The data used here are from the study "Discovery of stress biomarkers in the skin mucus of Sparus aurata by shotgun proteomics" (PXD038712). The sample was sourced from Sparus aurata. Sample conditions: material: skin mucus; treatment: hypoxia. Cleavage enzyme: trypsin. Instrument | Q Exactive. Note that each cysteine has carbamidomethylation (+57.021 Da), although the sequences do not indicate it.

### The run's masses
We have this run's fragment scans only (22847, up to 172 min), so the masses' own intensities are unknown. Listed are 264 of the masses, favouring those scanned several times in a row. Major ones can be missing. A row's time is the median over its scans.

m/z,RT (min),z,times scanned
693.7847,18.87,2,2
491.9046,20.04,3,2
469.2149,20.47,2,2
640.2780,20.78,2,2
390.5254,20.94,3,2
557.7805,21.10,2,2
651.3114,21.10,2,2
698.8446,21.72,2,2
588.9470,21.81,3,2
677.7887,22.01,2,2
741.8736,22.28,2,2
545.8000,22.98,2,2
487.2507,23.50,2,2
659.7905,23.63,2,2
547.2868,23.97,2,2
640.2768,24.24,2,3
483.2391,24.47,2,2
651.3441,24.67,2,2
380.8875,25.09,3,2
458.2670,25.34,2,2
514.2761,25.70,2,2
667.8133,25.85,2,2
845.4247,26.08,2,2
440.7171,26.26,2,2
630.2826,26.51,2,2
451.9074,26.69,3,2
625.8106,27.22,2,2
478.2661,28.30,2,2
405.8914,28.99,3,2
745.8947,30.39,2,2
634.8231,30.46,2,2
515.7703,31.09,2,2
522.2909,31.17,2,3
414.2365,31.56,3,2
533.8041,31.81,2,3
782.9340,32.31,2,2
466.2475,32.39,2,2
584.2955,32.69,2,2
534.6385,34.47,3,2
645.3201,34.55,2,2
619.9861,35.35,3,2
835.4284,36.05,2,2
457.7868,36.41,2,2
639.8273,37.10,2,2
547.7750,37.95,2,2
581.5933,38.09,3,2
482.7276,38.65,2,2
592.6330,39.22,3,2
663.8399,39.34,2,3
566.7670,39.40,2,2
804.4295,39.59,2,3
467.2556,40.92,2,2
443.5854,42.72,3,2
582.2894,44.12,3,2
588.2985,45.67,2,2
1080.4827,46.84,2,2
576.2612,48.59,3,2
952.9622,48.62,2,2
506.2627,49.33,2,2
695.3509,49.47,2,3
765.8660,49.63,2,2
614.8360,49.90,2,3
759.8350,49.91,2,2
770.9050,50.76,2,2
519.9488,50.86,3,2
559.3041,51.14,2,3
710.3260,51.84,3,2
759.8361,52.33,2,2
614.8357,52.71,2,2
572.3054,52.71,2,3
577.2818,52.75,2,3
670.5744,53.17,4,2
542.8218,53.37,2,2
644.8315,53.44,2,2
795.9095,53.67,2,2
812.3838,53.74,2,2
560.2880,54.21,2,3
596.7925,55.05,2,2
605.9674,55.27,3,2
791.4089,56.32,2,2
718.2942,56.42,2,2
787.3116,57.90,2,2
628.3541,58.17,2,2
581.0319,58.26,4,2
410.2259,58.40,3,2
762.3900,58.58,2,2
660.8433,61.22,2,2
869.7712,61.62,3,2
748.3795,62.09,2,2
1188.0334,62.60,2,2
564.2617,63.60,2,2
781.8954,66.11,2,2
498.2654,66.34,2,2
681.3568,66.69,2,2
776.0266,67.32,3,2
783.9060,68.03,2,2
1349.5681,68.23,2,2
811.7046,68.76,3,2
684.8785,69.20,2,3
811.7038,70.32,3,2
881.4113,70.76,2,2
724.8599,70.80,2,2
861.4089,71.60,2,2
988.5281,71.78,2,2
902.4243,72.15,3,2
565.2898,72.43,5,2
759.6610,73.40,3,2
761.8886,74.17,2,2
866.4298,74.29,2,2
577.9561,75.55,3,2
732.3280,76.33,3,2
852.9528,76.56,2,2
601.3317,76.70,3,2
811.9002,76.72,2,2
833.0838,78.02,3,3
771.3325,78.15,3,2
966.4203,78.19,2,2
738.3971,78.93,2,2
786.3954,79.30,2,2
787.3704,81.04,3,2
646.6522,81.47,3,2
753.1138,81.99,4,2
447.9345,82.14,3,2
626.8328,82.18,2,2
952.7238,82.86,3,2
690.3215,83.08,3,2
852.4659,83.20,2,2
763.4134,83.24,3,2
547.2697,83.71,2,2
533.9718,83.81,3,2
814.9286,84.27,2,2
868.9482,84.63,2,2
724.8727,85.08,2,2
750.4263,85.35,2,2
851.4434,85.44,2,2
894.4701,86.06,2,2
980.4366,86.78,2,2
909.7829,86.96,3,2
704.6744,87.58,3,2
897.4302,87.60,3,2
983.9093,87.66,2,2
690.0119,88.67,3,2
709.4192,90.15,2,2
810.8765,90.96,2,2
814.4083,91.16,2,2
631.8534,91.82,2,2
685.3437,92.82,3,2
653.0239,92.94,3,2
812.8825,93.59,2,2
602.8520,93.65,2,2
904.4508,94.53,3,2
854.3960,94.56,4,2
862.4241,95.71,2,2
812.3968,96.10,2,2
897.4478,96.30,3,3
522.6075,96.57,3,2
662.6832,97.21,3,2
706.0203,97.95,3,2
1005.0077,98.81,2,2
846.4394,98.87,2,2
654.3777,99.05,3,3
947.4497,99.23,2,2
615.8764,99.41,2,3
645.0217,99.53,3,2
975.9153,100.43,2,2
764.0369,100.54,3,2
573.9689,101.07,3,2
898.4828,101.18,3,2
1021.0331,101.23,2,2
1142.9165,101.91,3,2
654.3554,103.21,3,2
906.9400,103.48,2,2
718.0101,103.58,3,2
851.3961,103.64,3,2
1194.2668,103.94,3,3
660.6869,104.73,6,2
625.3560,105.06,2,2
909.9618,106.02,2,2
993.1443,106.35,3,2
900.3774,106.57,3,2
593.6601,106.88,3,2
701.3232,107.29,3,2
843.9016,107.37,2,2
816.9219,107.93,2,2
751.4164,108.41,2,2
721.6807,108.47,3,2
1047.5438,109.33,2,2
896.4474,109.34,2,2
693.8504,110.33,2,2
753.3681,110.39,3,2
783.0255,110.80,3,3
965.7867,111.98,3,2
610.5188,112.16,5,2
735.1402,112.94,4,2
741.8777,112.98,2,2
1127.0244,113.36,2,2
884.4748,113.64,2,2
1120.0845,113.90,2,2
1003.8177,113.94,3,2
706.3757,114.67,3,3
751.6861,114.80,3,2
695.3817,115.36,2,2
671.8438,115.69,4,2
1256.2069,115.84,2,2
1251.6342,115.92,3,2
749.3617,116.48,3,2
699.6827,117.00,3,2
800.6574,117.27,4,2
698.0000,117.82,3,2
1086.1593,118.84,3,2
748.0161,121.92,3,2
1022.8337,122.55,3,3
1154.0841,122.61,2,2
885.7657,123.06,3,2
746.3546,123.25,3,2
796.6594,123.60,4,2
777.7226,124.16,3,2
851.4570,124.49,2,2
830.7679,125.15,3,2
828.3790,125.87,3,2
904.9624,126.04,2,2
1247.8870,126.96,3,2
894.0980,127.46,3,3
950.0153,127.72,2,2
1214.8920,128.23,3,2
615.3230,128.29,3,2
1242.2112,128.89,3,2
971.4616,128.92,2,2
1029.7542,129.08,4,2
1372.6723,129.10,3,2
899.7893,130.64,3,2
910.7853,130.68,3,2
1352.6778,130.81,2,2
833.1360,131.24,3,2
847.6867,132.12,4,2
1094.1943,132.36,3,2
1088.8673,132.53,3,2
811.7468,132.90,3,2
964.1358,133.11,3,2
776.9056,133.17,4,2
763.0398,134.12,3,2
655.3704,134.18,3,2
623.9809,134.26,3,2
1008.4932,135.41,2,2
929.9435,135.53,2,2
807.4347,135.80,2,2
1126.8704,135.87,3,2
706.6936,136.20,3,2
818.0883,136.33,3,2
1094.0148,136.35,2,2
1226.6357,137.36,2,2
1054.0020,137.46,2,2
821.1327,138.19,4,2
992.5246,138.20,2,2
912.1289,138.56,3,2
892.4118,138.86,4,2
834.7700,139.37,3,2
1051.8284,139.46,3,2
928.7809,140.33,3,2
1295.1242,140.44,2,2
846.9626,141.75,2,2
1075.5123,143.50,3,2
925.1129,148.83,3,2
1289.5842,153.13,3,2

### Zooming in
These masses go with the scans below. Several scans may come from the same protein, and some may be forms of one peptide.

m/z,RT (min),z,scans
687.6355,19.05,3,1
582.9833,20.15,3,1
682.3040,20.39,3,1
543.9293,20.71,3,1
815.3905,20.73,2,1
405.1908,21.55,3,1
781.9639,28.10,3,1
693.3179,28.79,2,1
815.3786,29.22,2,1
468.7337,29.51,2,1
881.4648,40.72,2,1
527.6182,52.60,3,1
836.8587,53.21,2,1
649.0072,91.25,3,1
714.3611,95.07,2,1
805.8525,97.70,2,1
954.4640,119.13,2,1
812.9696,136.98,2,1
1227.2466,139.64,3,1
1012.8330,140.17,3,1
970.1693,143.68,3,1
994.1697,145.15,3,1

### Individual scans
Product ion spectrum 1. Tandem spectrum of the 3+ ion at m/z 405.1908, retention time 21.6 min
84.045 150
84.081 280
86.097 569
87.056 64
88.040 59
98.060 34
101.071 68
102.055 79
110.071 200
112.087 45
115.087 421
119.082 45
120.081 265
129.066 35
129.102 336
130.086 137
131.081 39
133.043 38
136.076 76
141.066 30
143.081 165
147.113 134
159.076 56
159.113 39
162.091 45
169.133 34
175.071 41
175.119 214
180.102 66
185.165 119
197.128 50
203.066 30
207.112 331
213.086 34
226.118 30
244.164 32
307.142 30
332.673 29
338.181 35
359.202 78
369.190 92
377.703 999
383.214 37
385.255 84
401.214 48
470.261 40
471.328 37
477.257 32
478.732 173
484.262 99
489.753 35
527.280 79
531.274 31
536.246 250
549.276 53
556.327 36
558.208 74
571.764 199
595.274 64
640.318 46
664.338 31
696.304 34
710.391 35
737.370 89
Ranking:
- AADSDPYRYR 99%
Fragment annotation: 88.04 is D immonium, 112.09 is R-NH3 immonium, 115.09 is a2, 136.08 is Y immonium, 143.08 is b2, 175.12 is y1, 338.18 is y2, 369.19 is y5-NH3(2+), 377.70 is y5(2+), 477.26 is y3-NH3, 478.73 is y7(2+), 536.25 is y8(2+), 571.76 is y9(2+), 640.32 is y4-NH3, 737.37 is y5-NH3

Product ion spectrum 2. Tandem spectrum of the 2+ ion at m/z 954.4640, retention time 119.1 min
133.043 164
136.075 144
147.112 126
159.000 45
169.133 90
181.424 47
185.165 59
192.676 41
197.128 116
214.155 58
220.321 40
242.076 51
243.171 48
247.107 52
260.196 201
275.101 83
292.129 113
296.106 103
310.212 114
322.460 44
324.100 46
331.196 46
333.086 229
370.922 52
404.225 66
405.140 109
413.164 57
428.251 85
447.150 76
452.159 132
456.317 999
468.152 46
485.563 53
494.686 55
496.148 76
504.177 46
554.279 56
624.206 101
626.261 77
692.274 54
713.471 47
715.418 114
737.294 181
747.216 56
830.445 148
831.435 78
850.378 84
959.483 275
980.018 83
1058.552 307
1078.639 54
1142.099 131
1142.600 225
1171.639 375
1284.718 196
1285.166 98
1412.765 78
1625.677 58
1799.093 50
Ranking:
- GDCYQILVEDCVPVLK 99%
Fragment annotation: 133.04 is C(cam) immonium, 136.08 is Y immonium, 147.11 is y1, 169.13 is internal VP-CO, 197.13 is internal VP, 243.17 is y2-NH3, 260.20 is y2, 292.13 is internal YQ, 296.11 is internal CY-CO, 310.21 is internal PVL, 324.10 is internal CY, 333.09 is b3, 452.16 is internal CYQ, 456.32 is y4, 468.15 is a4, 496.15 is b4, 504.18 is internal VEDC, 624.21 is b5, 715.42 is y6, 737.29 is b6, 830.45 is y7, 850.38 is b7, 959.48 is y8, 1058.55 is y9, 1171.64 is y10, 1284.72 is y11, 1412.77 is y12

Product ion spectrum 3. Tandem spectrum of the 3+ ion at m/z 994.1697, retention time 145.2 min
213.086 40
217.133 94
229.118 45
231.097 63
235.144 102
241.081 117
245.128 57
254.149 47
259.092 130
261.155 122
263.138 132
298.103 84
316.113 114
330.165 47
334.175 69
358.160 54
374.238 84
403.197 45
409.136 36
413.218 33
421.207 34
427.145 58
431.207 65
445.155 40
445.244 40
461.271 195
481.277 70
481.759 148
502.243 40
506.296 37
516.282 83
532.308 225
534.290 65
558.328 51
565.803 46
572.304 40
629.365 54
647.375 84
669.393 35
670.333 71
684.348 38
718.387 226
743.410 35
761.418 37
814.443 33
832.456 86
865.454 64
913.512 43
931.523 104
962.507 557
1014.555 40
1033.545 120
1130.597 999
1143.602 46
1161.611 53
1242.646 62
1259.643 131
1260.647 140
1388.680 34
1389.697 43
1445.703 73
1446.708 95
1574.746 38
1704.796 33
Ranking:
- VFGAHQSHQVAPLTDVYQQQKDELNK 60%
- something unlisted 40%
Fragment annotation: 261.16 is y2, 374.24 is y3, 565.80 is y9(2+), 1130.60 is y9, 1259.64 is b12, 1260.65 is b12 isotope

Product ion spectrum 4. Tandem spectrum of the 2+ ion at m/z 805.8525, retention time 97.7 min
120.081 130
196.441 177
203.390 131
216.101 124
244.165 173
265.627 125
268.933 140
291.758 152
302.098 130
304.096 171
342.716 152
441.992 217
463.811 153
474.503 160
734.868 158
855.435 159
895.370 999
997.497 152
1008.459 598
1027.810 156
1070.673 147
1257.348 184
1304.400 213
Ranking:
- GMDEGLLGMCVGESR 60%
- something unlisted 40%
Fragment annotation: 302.10 is internal DEG, 304.10 is b3, 895.37 is y8, 1008.46 is y9

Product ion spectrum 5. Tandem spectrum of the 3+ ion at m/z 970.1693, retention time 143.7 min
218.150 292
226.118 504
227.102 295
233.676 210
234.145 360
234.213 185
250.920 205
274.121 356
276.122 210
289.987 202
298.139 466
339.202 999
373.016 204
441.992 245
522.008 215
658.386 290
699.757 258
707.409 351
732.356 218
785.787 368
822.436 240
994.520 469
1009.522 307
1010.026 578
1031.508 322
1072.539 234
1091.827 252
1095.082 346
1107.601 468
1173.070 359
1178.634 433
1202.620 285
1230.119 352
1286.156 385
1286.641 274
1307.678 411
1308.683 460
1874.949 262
Ranking:
- LPQLENLDLSNNHLEAITADAFSALAK 90%
Fragment annotation: 218.15 is y2, 339.20 is b3, 707.41 is y7, 822.44 is y8, 994.52 is y10, 1107.60 is y11, 1178.63 is y12, 1307.68 is y13, 1308.68 is y13 isotope

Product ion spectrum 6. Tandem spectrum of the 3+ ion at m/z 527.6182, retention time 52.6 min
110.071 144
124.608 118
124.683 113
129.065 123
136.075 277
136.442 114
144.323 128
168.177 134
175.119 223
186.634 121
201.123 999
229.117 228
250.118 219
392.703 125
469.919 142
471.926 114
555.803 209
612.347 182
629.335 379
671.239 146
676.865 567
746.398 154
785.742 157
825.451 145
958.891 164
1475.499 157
Ranking:
- DLEIERPVPGSNVR 90%
Fragment annotation: 175.12 is y1, 201.12 is a2, 229.12 is b2, 555.80 is y10(2+), 612.35 is y11(2+), 629.34 is y6, 676.87 is y12(2+), 825.45 is y8

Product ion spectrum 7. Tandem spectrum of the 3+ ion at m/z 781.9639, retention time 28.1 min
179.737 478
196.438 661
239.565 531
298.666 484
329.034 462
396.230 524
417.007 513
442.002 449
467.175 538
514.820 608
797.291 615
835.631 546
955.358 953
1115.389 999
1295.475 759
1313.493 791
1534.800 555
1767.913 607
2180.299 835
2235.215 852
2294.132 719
Ranking:
- YQYSCSGGQPTCSATNDCCK 90%
Fragment annotation: 467.18 is y3, 797.29 is y6, 955.36 is y8, 1115.39 is y9, 1295.48 is y11-H2O, 1313.49 is y11

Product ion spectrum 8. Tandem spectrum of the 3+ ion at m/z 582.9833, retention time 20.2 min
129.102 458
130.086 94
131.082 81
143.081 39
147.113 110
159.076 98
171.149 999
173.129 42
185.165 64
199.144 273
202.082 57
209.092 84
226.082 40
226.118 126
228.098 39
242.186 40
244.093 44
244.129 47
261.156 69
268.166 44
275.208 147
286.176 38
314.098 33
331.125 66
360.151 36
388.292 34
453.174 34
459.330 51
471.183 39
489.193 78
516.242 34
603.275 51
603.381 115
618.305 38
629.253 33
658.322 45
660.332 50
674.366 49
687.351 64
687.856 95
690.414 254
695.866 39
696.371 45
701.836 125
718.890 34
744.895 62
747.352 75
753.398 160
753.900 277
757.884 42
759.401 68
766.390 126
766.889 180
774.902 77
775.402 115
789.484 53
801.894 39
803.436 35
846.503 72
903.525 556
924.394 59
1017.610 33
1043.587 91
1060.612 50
Ranking:
- VVSASNER(cit)GGVSGSAIKK 90%
Fragment annotation: 129.10 is y1-H2O, 130.09 is y1-NH3, 131.08 is internal SA-CO, 147.11 is y1, 159.08 is internal SA, 171.15 is a2, 199.14 is b2, 202.08 is internal SN, 226.08 is internal NE-H2O, 226.12 is internal GVS-H2O, 242.19 is internal IK, 244.09 is internal NE, 244.13 is internal GVS, 268.17 is b3-H2O, 275.21 is y2, 286.18 is b3, 331.13 is internal SNE, 360.15 is internal SASN, 388.29 is y3, 459.33 is y4, 603.38 is y6, 687.35 is y14-NH3(2+), 687.86 is y14-NH3(2+) isotope, 690.41 is y7, 695.87 is y14(2+), 696.37 is y14(2+) isotope, 766.39 is y16-NH3(2+), 766.89 is y16-NH3(2+) isotope, 774.90 is y16(2+), 775.40 is y16(2+) isotope, 789.48 is y8, 846.50 is y9, 903.53 is y10, 1043.59 is y11-NH3, 1060.61 is y11

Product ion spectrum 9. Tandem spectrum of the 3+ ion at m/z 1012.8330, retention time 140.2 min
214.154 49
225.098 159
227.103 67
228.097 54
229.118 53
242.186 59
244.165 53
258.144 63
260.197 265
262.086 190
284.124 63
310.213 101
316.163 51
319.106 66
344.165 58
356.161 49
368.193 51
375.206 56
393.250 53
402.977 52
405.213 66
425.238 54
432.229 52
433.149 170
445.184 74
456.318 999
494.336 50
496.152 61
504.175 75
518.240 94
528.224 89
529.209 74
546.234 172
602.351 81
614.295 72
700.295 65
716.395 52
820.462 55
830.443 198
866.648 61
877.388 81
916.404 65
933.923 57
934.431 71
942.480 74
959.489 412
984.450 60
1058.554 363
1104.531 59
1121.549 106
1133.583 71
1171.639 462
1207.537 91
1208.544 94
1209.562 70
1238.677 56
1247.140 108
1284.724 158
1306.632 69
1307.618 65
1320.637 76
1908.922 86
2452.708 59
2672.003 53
Against scan 2, the neutral mass is about 1128.56 Da heavier. Shared peaks include that scan's y2, y4, y7, y8, y9, y10 and y11.
Ranking:
- TCGNILDNLKGDCYQILVEDCVPVLK 90%
Fragment annotation: 229.12 is internal LD, 242.19 is y2-H2O, 260.20 is y2, 262.09 is b2, 310.21 is internal PVL, 319.11 is b3, 405.21 is internal YQI, 433.15 is b4, 445.18 is internal CGNI, 456.32 is y4, 496.15 is internal GDCY, 504.18 is internal VEDC, 518.24 is a5, 528.22 is b5-H2O, 529.21 is b5-NH3, 546.23 is b5, 830.44 is y7, 959.49 is y8, 984.45 is b9-NH3, 1058.55 is y9, 1171.64 is y10, 1284.72 is y11

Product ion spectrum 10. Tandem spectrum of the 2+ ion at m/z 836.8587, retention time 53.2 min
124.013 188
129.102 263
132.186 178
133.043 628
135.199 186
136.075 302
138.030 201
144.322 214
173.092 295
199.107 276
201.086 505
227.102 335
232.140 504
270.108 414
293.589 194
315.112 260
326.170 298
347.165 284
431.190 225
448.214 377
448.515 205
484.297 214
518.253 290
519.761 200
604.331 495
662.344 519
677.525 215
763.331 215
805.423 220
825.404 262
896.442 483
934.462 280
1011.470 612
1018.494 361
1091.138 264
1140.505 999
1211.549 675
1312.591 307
Ranking:
- AECTAEDAYTLTDGR 99%
Fragment annotation: 133.04 is C(cam) immonium, 136.08 is Y immonium, 173.09 is a2, 201.09 is b2, 232.14 is y2, 347.17 is y3, 431.19 is y4-NH3, 448.21 is y4, 662.34 is y6, 825.40 is y7, 896.44 is y8, 1011.47 is y9, 1140.51 is y10, 1211.55 is y11, 1312.59 is y12

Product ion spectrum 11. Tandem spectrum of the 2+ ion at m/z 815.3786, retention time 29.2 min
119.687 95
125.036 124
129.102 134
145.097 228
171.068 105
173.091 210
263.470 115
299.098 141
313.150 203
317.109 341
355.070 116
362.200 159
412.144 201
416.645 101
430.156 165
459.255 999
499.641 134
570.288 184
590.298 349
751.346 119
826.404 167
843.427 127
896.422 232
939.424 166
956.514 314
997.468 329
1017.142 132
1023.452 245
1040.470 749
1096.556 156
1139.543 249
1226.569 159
Ranking:
- TASGSSVTSFDGNR(cit)SR 80%
- TASGSSVTSFDGNRSR(cit) 5%
- something unlisted 15%
The doubt is over which residue is modified.
Fragment annotation for the leading candidate: 145.10 is a2, 173.09 is b2, 590.30 is y5, 939.42 is y8, 1023.45 is y9-NH3, 1139.54 is y10, 1226.57 is y11

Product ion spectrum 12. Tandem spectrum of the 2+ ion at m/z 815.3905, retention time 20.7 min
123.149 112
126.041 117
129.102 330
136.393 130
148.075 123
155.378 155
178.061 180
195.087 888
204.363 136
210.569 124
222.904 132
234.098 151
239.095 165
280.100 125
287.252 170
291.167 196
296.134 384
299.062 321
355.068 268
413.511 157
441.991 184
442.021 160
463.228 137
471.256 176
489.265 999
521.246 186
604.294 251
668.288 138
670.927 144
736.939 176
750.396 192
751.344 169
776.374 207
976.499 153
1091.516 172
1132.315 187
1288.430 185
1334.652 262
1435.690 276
Ranking:
- GHTGSVDTVATDPTGSK 99%
Fragment annotation: 129.10 is y1-H2O, 195.09 is b2, 291.17 is y3, 296.13 is b3, 463.23 is b10(2+), 471.26 is y5-H2O, 489.27 is y5, 521.25 is b6-H2O, 604.29 is y6, 776.37 is y8, 976.50 is y10, 1091.52 is y11, 1334.65 is y14, 1435.69 is y15

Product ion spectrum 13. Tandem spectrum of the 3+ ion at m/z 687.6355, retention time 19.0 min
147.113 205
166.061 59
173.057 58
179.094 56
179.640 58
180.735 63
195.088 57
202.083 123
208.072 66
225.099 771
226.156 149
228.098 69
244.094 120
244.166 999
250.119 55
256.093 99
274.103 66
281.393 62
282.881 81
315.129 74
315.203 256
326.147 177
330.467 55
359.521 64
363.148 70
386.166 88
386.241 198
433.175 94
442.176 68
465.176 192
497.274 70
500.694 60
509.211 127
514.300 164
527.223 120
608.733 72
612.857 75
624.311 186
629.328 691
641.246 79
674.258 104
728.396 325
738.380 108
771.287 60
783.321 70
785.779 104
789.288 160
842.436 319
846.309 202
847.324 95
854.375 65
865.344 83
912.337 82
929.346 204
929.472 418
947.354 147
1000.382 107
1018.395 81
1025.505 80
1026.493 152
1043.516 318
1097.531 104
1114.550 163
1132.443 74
Ranking:
- SHTGGSM(ox)DGTANSNVDQAAPK 99%
Fragment annotation: 147.11 is y1, 173.06 is internal DG, 202.08 is internal NS, 225.10 is b2, 226.16 is y2-H2O, 244.09 is internal DQ, 244.17 is y2, 256.09 is internal DGT-H2O, 274.10 is internal DGT, 315.13 is internal DQA, 315.20 is y3, 326.15 is b3, 386.17 is internal DQAA, 386.24 is y4, 465.18 is b10-H2O(2+), 497.27 is y5-NH3, 500.69 is b11-H2O(2+), 509.21 is b6-H2O, 514.30 is y5, 527.22 is b6, 629.33 is y6, 674.26 is b7, 728.40 is y7, 789.29 is b8, 842.44 is y8, 846.31 is b9, 865.34 is b18-NH3(2+), 929.35 is b10-H2O, 929.47 is y9, 947.35 is b10, 1000.38 is b11-H2O, 1018.40 is b11, 1025.51 is y10-H2O, 1026.49 is y10-NH3, 1043.52 is y10, 1097.53 is y11-NH3, 1114.55 is y11, 1132.44 is b12

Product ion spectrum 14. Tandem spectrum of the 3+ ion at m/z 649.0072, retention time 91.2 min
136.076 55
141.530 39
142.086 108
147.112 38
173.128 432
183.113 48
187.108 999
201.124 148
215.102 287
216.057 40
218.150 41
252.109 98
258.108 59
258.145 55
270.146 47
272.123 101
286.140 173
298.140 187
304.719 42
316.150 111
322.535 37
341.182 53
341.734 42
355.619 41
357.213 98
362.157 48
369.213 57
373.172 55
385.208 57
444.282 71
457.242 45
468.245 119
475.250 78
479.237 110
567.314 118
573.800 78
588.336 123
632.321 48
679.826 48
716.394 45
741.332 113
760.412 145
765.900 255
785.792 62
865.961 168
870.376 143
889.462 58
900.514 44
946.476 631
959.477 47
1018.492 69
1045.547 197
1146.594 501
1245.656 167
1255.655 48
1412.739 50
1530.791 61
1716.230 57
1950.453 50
Ranking:
- DVTVGDIVTVGECRPLSK 99%
Fragment annotation: 147.11 is y1, 173.13 is internal VT-CO, 183.11 is internal VT-H2O, 187.11 is a2, 201.12 is internal VT, 215.10 is b2, 258.15 is internal TVG, 272.12 is internal VGD, 286.14 is internal GDI, 298.14 is b3-H2O, 316.15 is b3, 357.21 is internal VTVG, 373.17 is internal TVGD, 385.21 is internal VGDI, 444.28 is y4, 573.80 is y10(2+), 760.41 is y6, 765.90 is y14(2+), 865.96 is y16(2+), 889.46 is y7, 946.48 is y8, 1045.55 is y9, 1146.59 is y10, 1245.66 is y11, 1530.79 is y14

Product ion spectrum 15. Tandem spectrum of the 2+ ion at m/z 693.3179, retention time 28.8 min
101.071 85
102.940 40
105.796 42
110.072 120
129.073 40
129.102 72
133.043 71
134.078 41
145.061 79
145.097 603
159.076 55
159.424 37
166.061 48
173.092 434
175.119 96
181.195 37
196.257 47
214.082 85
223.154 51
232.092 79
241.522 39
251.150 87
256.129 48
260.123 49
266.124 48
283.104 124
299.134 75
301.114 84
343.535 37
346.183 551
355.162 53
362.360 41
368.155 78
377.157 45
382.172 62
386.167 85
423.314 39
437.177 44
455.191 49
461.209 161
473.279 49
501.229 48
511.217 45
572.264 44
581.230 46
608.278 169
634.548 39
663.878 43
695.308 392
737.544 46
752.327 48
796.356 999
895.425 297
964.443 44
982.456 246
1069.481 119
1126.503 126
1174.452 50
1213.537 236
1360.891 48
Ranking:
- TASGSSVTSFDGNR 99%
Fragment annotation: 145.06 is internal SG, 145.10 is a2, 159.08 is internal AS, 173.09 is b2, 175.12 is y1, 214.08 is internal SGS-H2O, 232.09 is internal SGS, 260.12 is b3, 299.13 is b4-H2O, 346.18 is y3, 386.17 is b5-H2O, 461.21 is y4, 572.26 is b7-H2O, 608.28 is y5, 695.31 is y6, 796.36 is y7, 895.43 is y8, 964.44 is y9-H2O, 982.46 is y9, 1069.48 is y10, 1126.50 is y11, 1213.54 is y12

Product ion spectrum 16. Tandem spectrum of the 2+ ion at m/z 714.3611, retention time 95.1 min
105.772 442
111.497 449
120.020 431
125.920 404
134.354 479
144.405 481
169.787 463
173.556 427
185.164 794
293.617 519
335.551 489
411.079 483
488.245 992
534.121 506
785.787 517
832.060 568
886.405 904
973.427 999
Ranking:
- VIEISPWDPESR 90%
Fragment annotation: 185.16 is a2, 488.25 is y4, 886.41 is y7, 973.43 is y8

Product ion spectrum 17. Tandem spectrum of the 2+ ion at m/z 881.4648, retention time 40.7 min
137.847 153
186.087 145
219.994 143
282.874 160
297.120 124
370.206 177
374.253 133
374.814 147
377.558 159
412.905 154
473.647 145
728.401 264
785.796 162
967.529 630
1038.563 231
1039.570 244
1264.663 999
Ranking:
- ALGQQPEAPAAPVQTQR 90%
Fragment annotation: 186.09 is internal GQ, 370.21 is b4, 728.40 is y6, 967.53 is y9, 1038.56 is y10, 1039.57 is y10 isotope, 1264.66 is y12

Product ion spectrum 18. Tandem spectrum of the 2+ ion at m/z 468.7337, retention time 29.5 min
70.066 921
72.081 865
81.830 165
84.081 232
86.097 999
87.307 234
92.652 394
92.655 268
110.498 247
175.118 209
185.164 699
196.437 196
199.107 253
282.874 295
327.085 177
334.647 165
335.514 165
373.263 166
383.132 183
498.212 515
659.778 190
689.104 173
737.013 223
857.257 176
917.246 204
Ranking: unidentified

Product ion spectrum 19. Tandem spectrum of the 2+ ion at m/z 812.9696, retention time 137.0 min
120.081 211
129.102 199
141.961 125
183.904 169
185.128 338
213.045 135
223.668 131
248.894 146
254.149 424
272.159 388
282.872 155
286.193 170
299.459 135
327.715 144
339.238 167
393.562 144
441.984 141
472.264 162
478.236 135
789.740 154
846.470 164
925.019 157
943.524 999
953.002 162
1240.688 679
Ranking:
- LASIPSLPPAVADFVK 90%
Fragment annotation: 120.08 is F immonium, 129.10 is y1-H2O, 185.13 is b2, 254.15 is b3-H2O, 272.16 is b3, 472.26 is y9(2+), 846.47 is y8, 943.52 is y9, 1240.69 is y12

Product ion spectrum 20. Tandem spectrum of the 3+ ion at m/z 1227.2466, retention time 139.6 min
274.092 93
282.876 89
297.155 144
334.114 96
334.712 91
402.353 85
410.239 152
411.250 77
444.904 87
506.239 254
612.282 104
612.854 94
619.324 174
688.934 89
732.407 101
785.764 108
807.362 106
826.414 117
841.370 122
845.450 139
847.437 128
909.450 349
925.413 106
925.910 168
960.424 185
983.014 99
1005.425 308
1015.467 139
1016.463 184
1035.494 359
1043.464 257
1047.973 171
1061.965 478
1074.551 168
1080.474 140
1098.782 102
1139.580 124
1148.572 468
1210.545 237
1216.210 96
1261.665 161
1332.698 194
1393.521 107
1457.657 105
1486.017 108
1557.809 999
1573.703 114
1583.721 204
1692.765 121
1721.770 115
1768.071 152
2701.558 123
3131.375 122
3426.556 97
Ranking:
- AIIDCGFEHPSEVQHECIPQAILGMDILCQAK 90%
Fragment annotation: 297.16 is internal PQA, 410.24 is internal IPQA, 506.24 is y4, 612.28 is b6-H2O, 619.32 is y5, 732.41 is y6, 847.44 is y7, 925.41 is b16(2+), 925.91 is b16(2+) isotope, 1005.43 is b17(2+), 1015.47 is a9, 1035.49 is y9, 1043.46 is b9, 1061.97 is b18(2+), 1148.57 is y10, 1261.67 is y11, 1332.70 is y12, 1557.81 is y14, 1583.72 is b14

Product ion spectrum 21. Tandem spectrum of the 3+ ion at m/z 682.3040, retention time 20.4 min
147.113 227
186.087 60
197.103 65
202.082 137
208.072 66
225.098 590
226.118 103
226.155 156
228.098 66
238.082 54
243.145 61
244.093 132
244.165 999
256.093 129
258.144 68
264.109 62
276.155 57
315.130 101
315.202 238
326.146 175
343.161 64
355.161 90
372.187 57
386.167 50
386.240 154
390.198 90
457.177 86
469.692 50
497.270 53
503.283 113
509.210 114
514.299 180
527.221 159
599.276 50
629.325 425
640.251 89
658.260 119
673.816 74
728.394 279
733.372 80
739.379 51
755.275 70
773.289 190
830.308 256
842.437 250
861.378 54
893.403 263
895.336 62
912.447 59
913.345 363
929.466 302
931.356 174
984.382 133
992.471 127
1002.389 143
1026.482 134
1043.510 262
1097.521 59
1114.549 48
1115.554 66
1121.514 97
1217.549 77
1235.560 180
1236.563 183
Against scan 13, this peptide measures about 15.99 Da lighter. Recurring here: scan 13's y4, y5, y6, y7, y8, y9, y10 and y11. Moved by the same mass: that scan's b7 to 658.26, b8 to 773.29, b9 to 830.31, b10 to 931.36, b11 to 1002.39.
Ranking:
- SHTGGSMDGTANSNVDQAAPK 99%
Fragment annotation: 147.11 is y1, 186.09 is internal AN, 197.10 is a2, 202.08 is internal NS, 225.10 is b2, 226.16 is y2-H2O, 244.09 is internal DQ, 244.17 is y2, 315.13 is internal DQA, 315.20 is y3, 326.15 is b3, 343.16 is internal VDQ, 386.17 is internal DQAA, 386.24 is y4, 457.18 is b10-H2O(2+), 497.27 is y5-NH3, 509.21 is b6-H2O, 514.30 is y5, 527.22 is b6, 629.33 is y6, 640.25 is b7-H2O, 658.26 is b7, 728.39 is y7, 755.28 is b8-H2O, 773.29 is b8, 830.31 is b9, 842.44 is y8, 912.45 is y9-NH3, 913.35 is b10-H2O, 929.47 is y9, 931.36 is b10, 984.38 is b11-H2O, 1002.39 is b11, 1026.48 is y10-NH3, 1043.51 is y10, 1097.52 is y11-NH3, 1114.55 is y11, 1115.55 is y11 isotope

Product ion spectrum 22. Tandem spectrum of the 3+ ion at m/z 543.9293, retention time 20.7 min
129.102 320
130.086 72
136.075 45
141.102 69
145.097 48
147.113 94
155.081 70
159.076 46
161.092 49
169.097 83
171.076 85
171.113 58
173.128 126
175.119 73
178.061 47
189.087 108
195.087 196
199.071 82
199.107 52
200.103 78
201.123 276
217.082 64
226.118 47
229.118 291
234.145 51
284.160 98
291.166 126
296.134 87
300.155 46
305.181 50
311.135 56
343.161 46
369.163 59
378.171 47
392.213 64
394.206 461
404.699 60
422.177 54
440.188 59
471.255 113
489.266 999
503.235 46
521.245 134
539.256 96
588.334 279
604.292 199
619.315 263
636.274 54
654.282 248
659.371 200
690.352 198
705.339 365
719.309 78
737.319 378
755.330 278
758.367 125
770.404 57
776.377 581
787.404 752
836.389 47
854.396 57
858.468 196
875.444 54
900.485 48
The same neutral mass as scan 12, in a different charge state and at about the same time. Shared peaks include scan 12's b2, b3, y3, y5, y6 and y8.
Ranking:
- GHTGSVDTVATDPTGSK 99%
Fragment annotation: 129.10 is y1-H2O, 130.09 is y1-NH3, 147.11 is y1, 159.08 is internal TG, 171.11 is internal VA, 173.13 is internal TV-CO, 189.09 is internal DT-CO, 195.09 is b2, 199.07 is internal DT-H2O, 199.11 is internal PT, 201.12 is internal TV, 217.08 is internal DT, 234.15 is y2, 291.17 is y3, 296.13 is b3, 343.16 is internal PTGS, 369.16 is b8-H2O(2+), 378.17 is b8(2+), 392.21 is y4, 422.18 is b5-H2O, 440.19 is b5, 471.26 is y5-H2O, 489.27 is y5, 521.25 is b6-H2O, 539.26 is b6, 604.29 is y6, 636.27 is b7-H2O, 654.28 is b7, 705.34 is y7, 737.32 is b8-H2O, 755.33 is b8, 758.37 is y8-H2O, 776.38 is y8, 836.39 is b9-H2O, 854.40 is b9, 875.44 is y9

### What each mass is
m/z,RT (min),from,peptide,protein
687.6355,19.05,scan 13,SHTGGSM(ox)DGTANSNVDQAAPK,NDRG1
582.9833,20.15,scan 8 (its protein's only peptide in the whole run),VVSASNER(cit)GGVSGSAIKK,H15 domain-containing protein (A0A671VCQ2) (rests on one peptide)
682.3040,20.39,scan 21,SHTGGSMDGTANSNVDQAAPK,NDRG1
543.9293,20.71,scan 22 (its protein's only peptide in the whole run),GHTGSVDTVATDPTGSK,WDR12 (rests on one peptide)
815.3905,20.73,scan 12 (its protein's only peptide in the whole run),GHTGSVDTVATDPTGSK,WDR12 (rests on one peptide)
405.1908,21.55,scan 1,AADSDPYRYR,CASP3
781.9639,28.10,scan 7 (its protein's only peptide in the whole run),YQYSCSGGQPTCSATNDCCK,Phospholipase A2 (A0A671U532) (rests on one peptide)
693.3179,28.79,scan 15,TASGSSVTSFDGNR,NDRG1
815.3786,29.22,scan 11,TASGSSVTSFDGNR(cit)SR (site uncertain),NDRG1
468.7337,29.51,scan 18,unlabelled,-
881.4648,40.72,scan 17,ALGQQPEAPAAPVQTQR,SEC31A
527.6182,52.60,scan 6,DLEIERPVPGSNVR,NDRG1
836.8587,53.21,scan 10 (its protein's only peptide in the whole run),AECTAEDAYTLTDGR,ME2 (rests on one peptide)
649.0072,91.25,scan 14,DVTVGDIVTVGECRPLSK,RPS11
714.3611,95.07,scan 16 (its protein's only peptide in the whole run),VIEISPWDPESR,dnajc3b (rests on one peptide)
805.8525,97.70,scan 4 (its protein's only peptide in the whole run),GMDEGLLGMCVGESR (uncertain),"FKBP10, if the peptide is right (rests on one peptide)"
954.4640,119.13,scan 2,GDCYQILVEDCVPVLK,SMS
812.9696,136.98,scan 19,LASIPSLPPAVADFVK,phosphoenolpyruvate carboxykinase (GTP) (A0A671VLK4)
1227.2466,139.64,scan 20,AIIDCGFEHPSEVQHECIPQAILGMDILCQAK,DDX39A
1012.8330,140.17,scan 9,TCGNILDNLKGDCYQILVEDCVPVLK,SMS
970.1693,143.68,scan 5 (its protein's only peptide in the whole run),LPQLENLDLSNNHLEAITADAFSALAK,LRRCT domain-containing protein (A0A671WBN0) (rests on one peptide)
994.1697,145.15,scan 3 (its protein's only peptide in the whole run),VFGAHQSHQVAPLTDVYQQQKDELNK (uncertain),"trim101, if the peptide is right (rests on one peptide)"

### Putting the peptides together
- Scans 2 and 9: 2 peptides of Spermine synthase (SMS, A0A671TST9). These scans cover residues 233-258 of its 360 residues.
- Scans 6, 11, 13, 15 and 21: 4 peptides of N-myc downstream regulated 1a (NDRG1, A0A671YEM3). These scans cover residues 233-246, 325-340 and 371-391 of its 397 residues.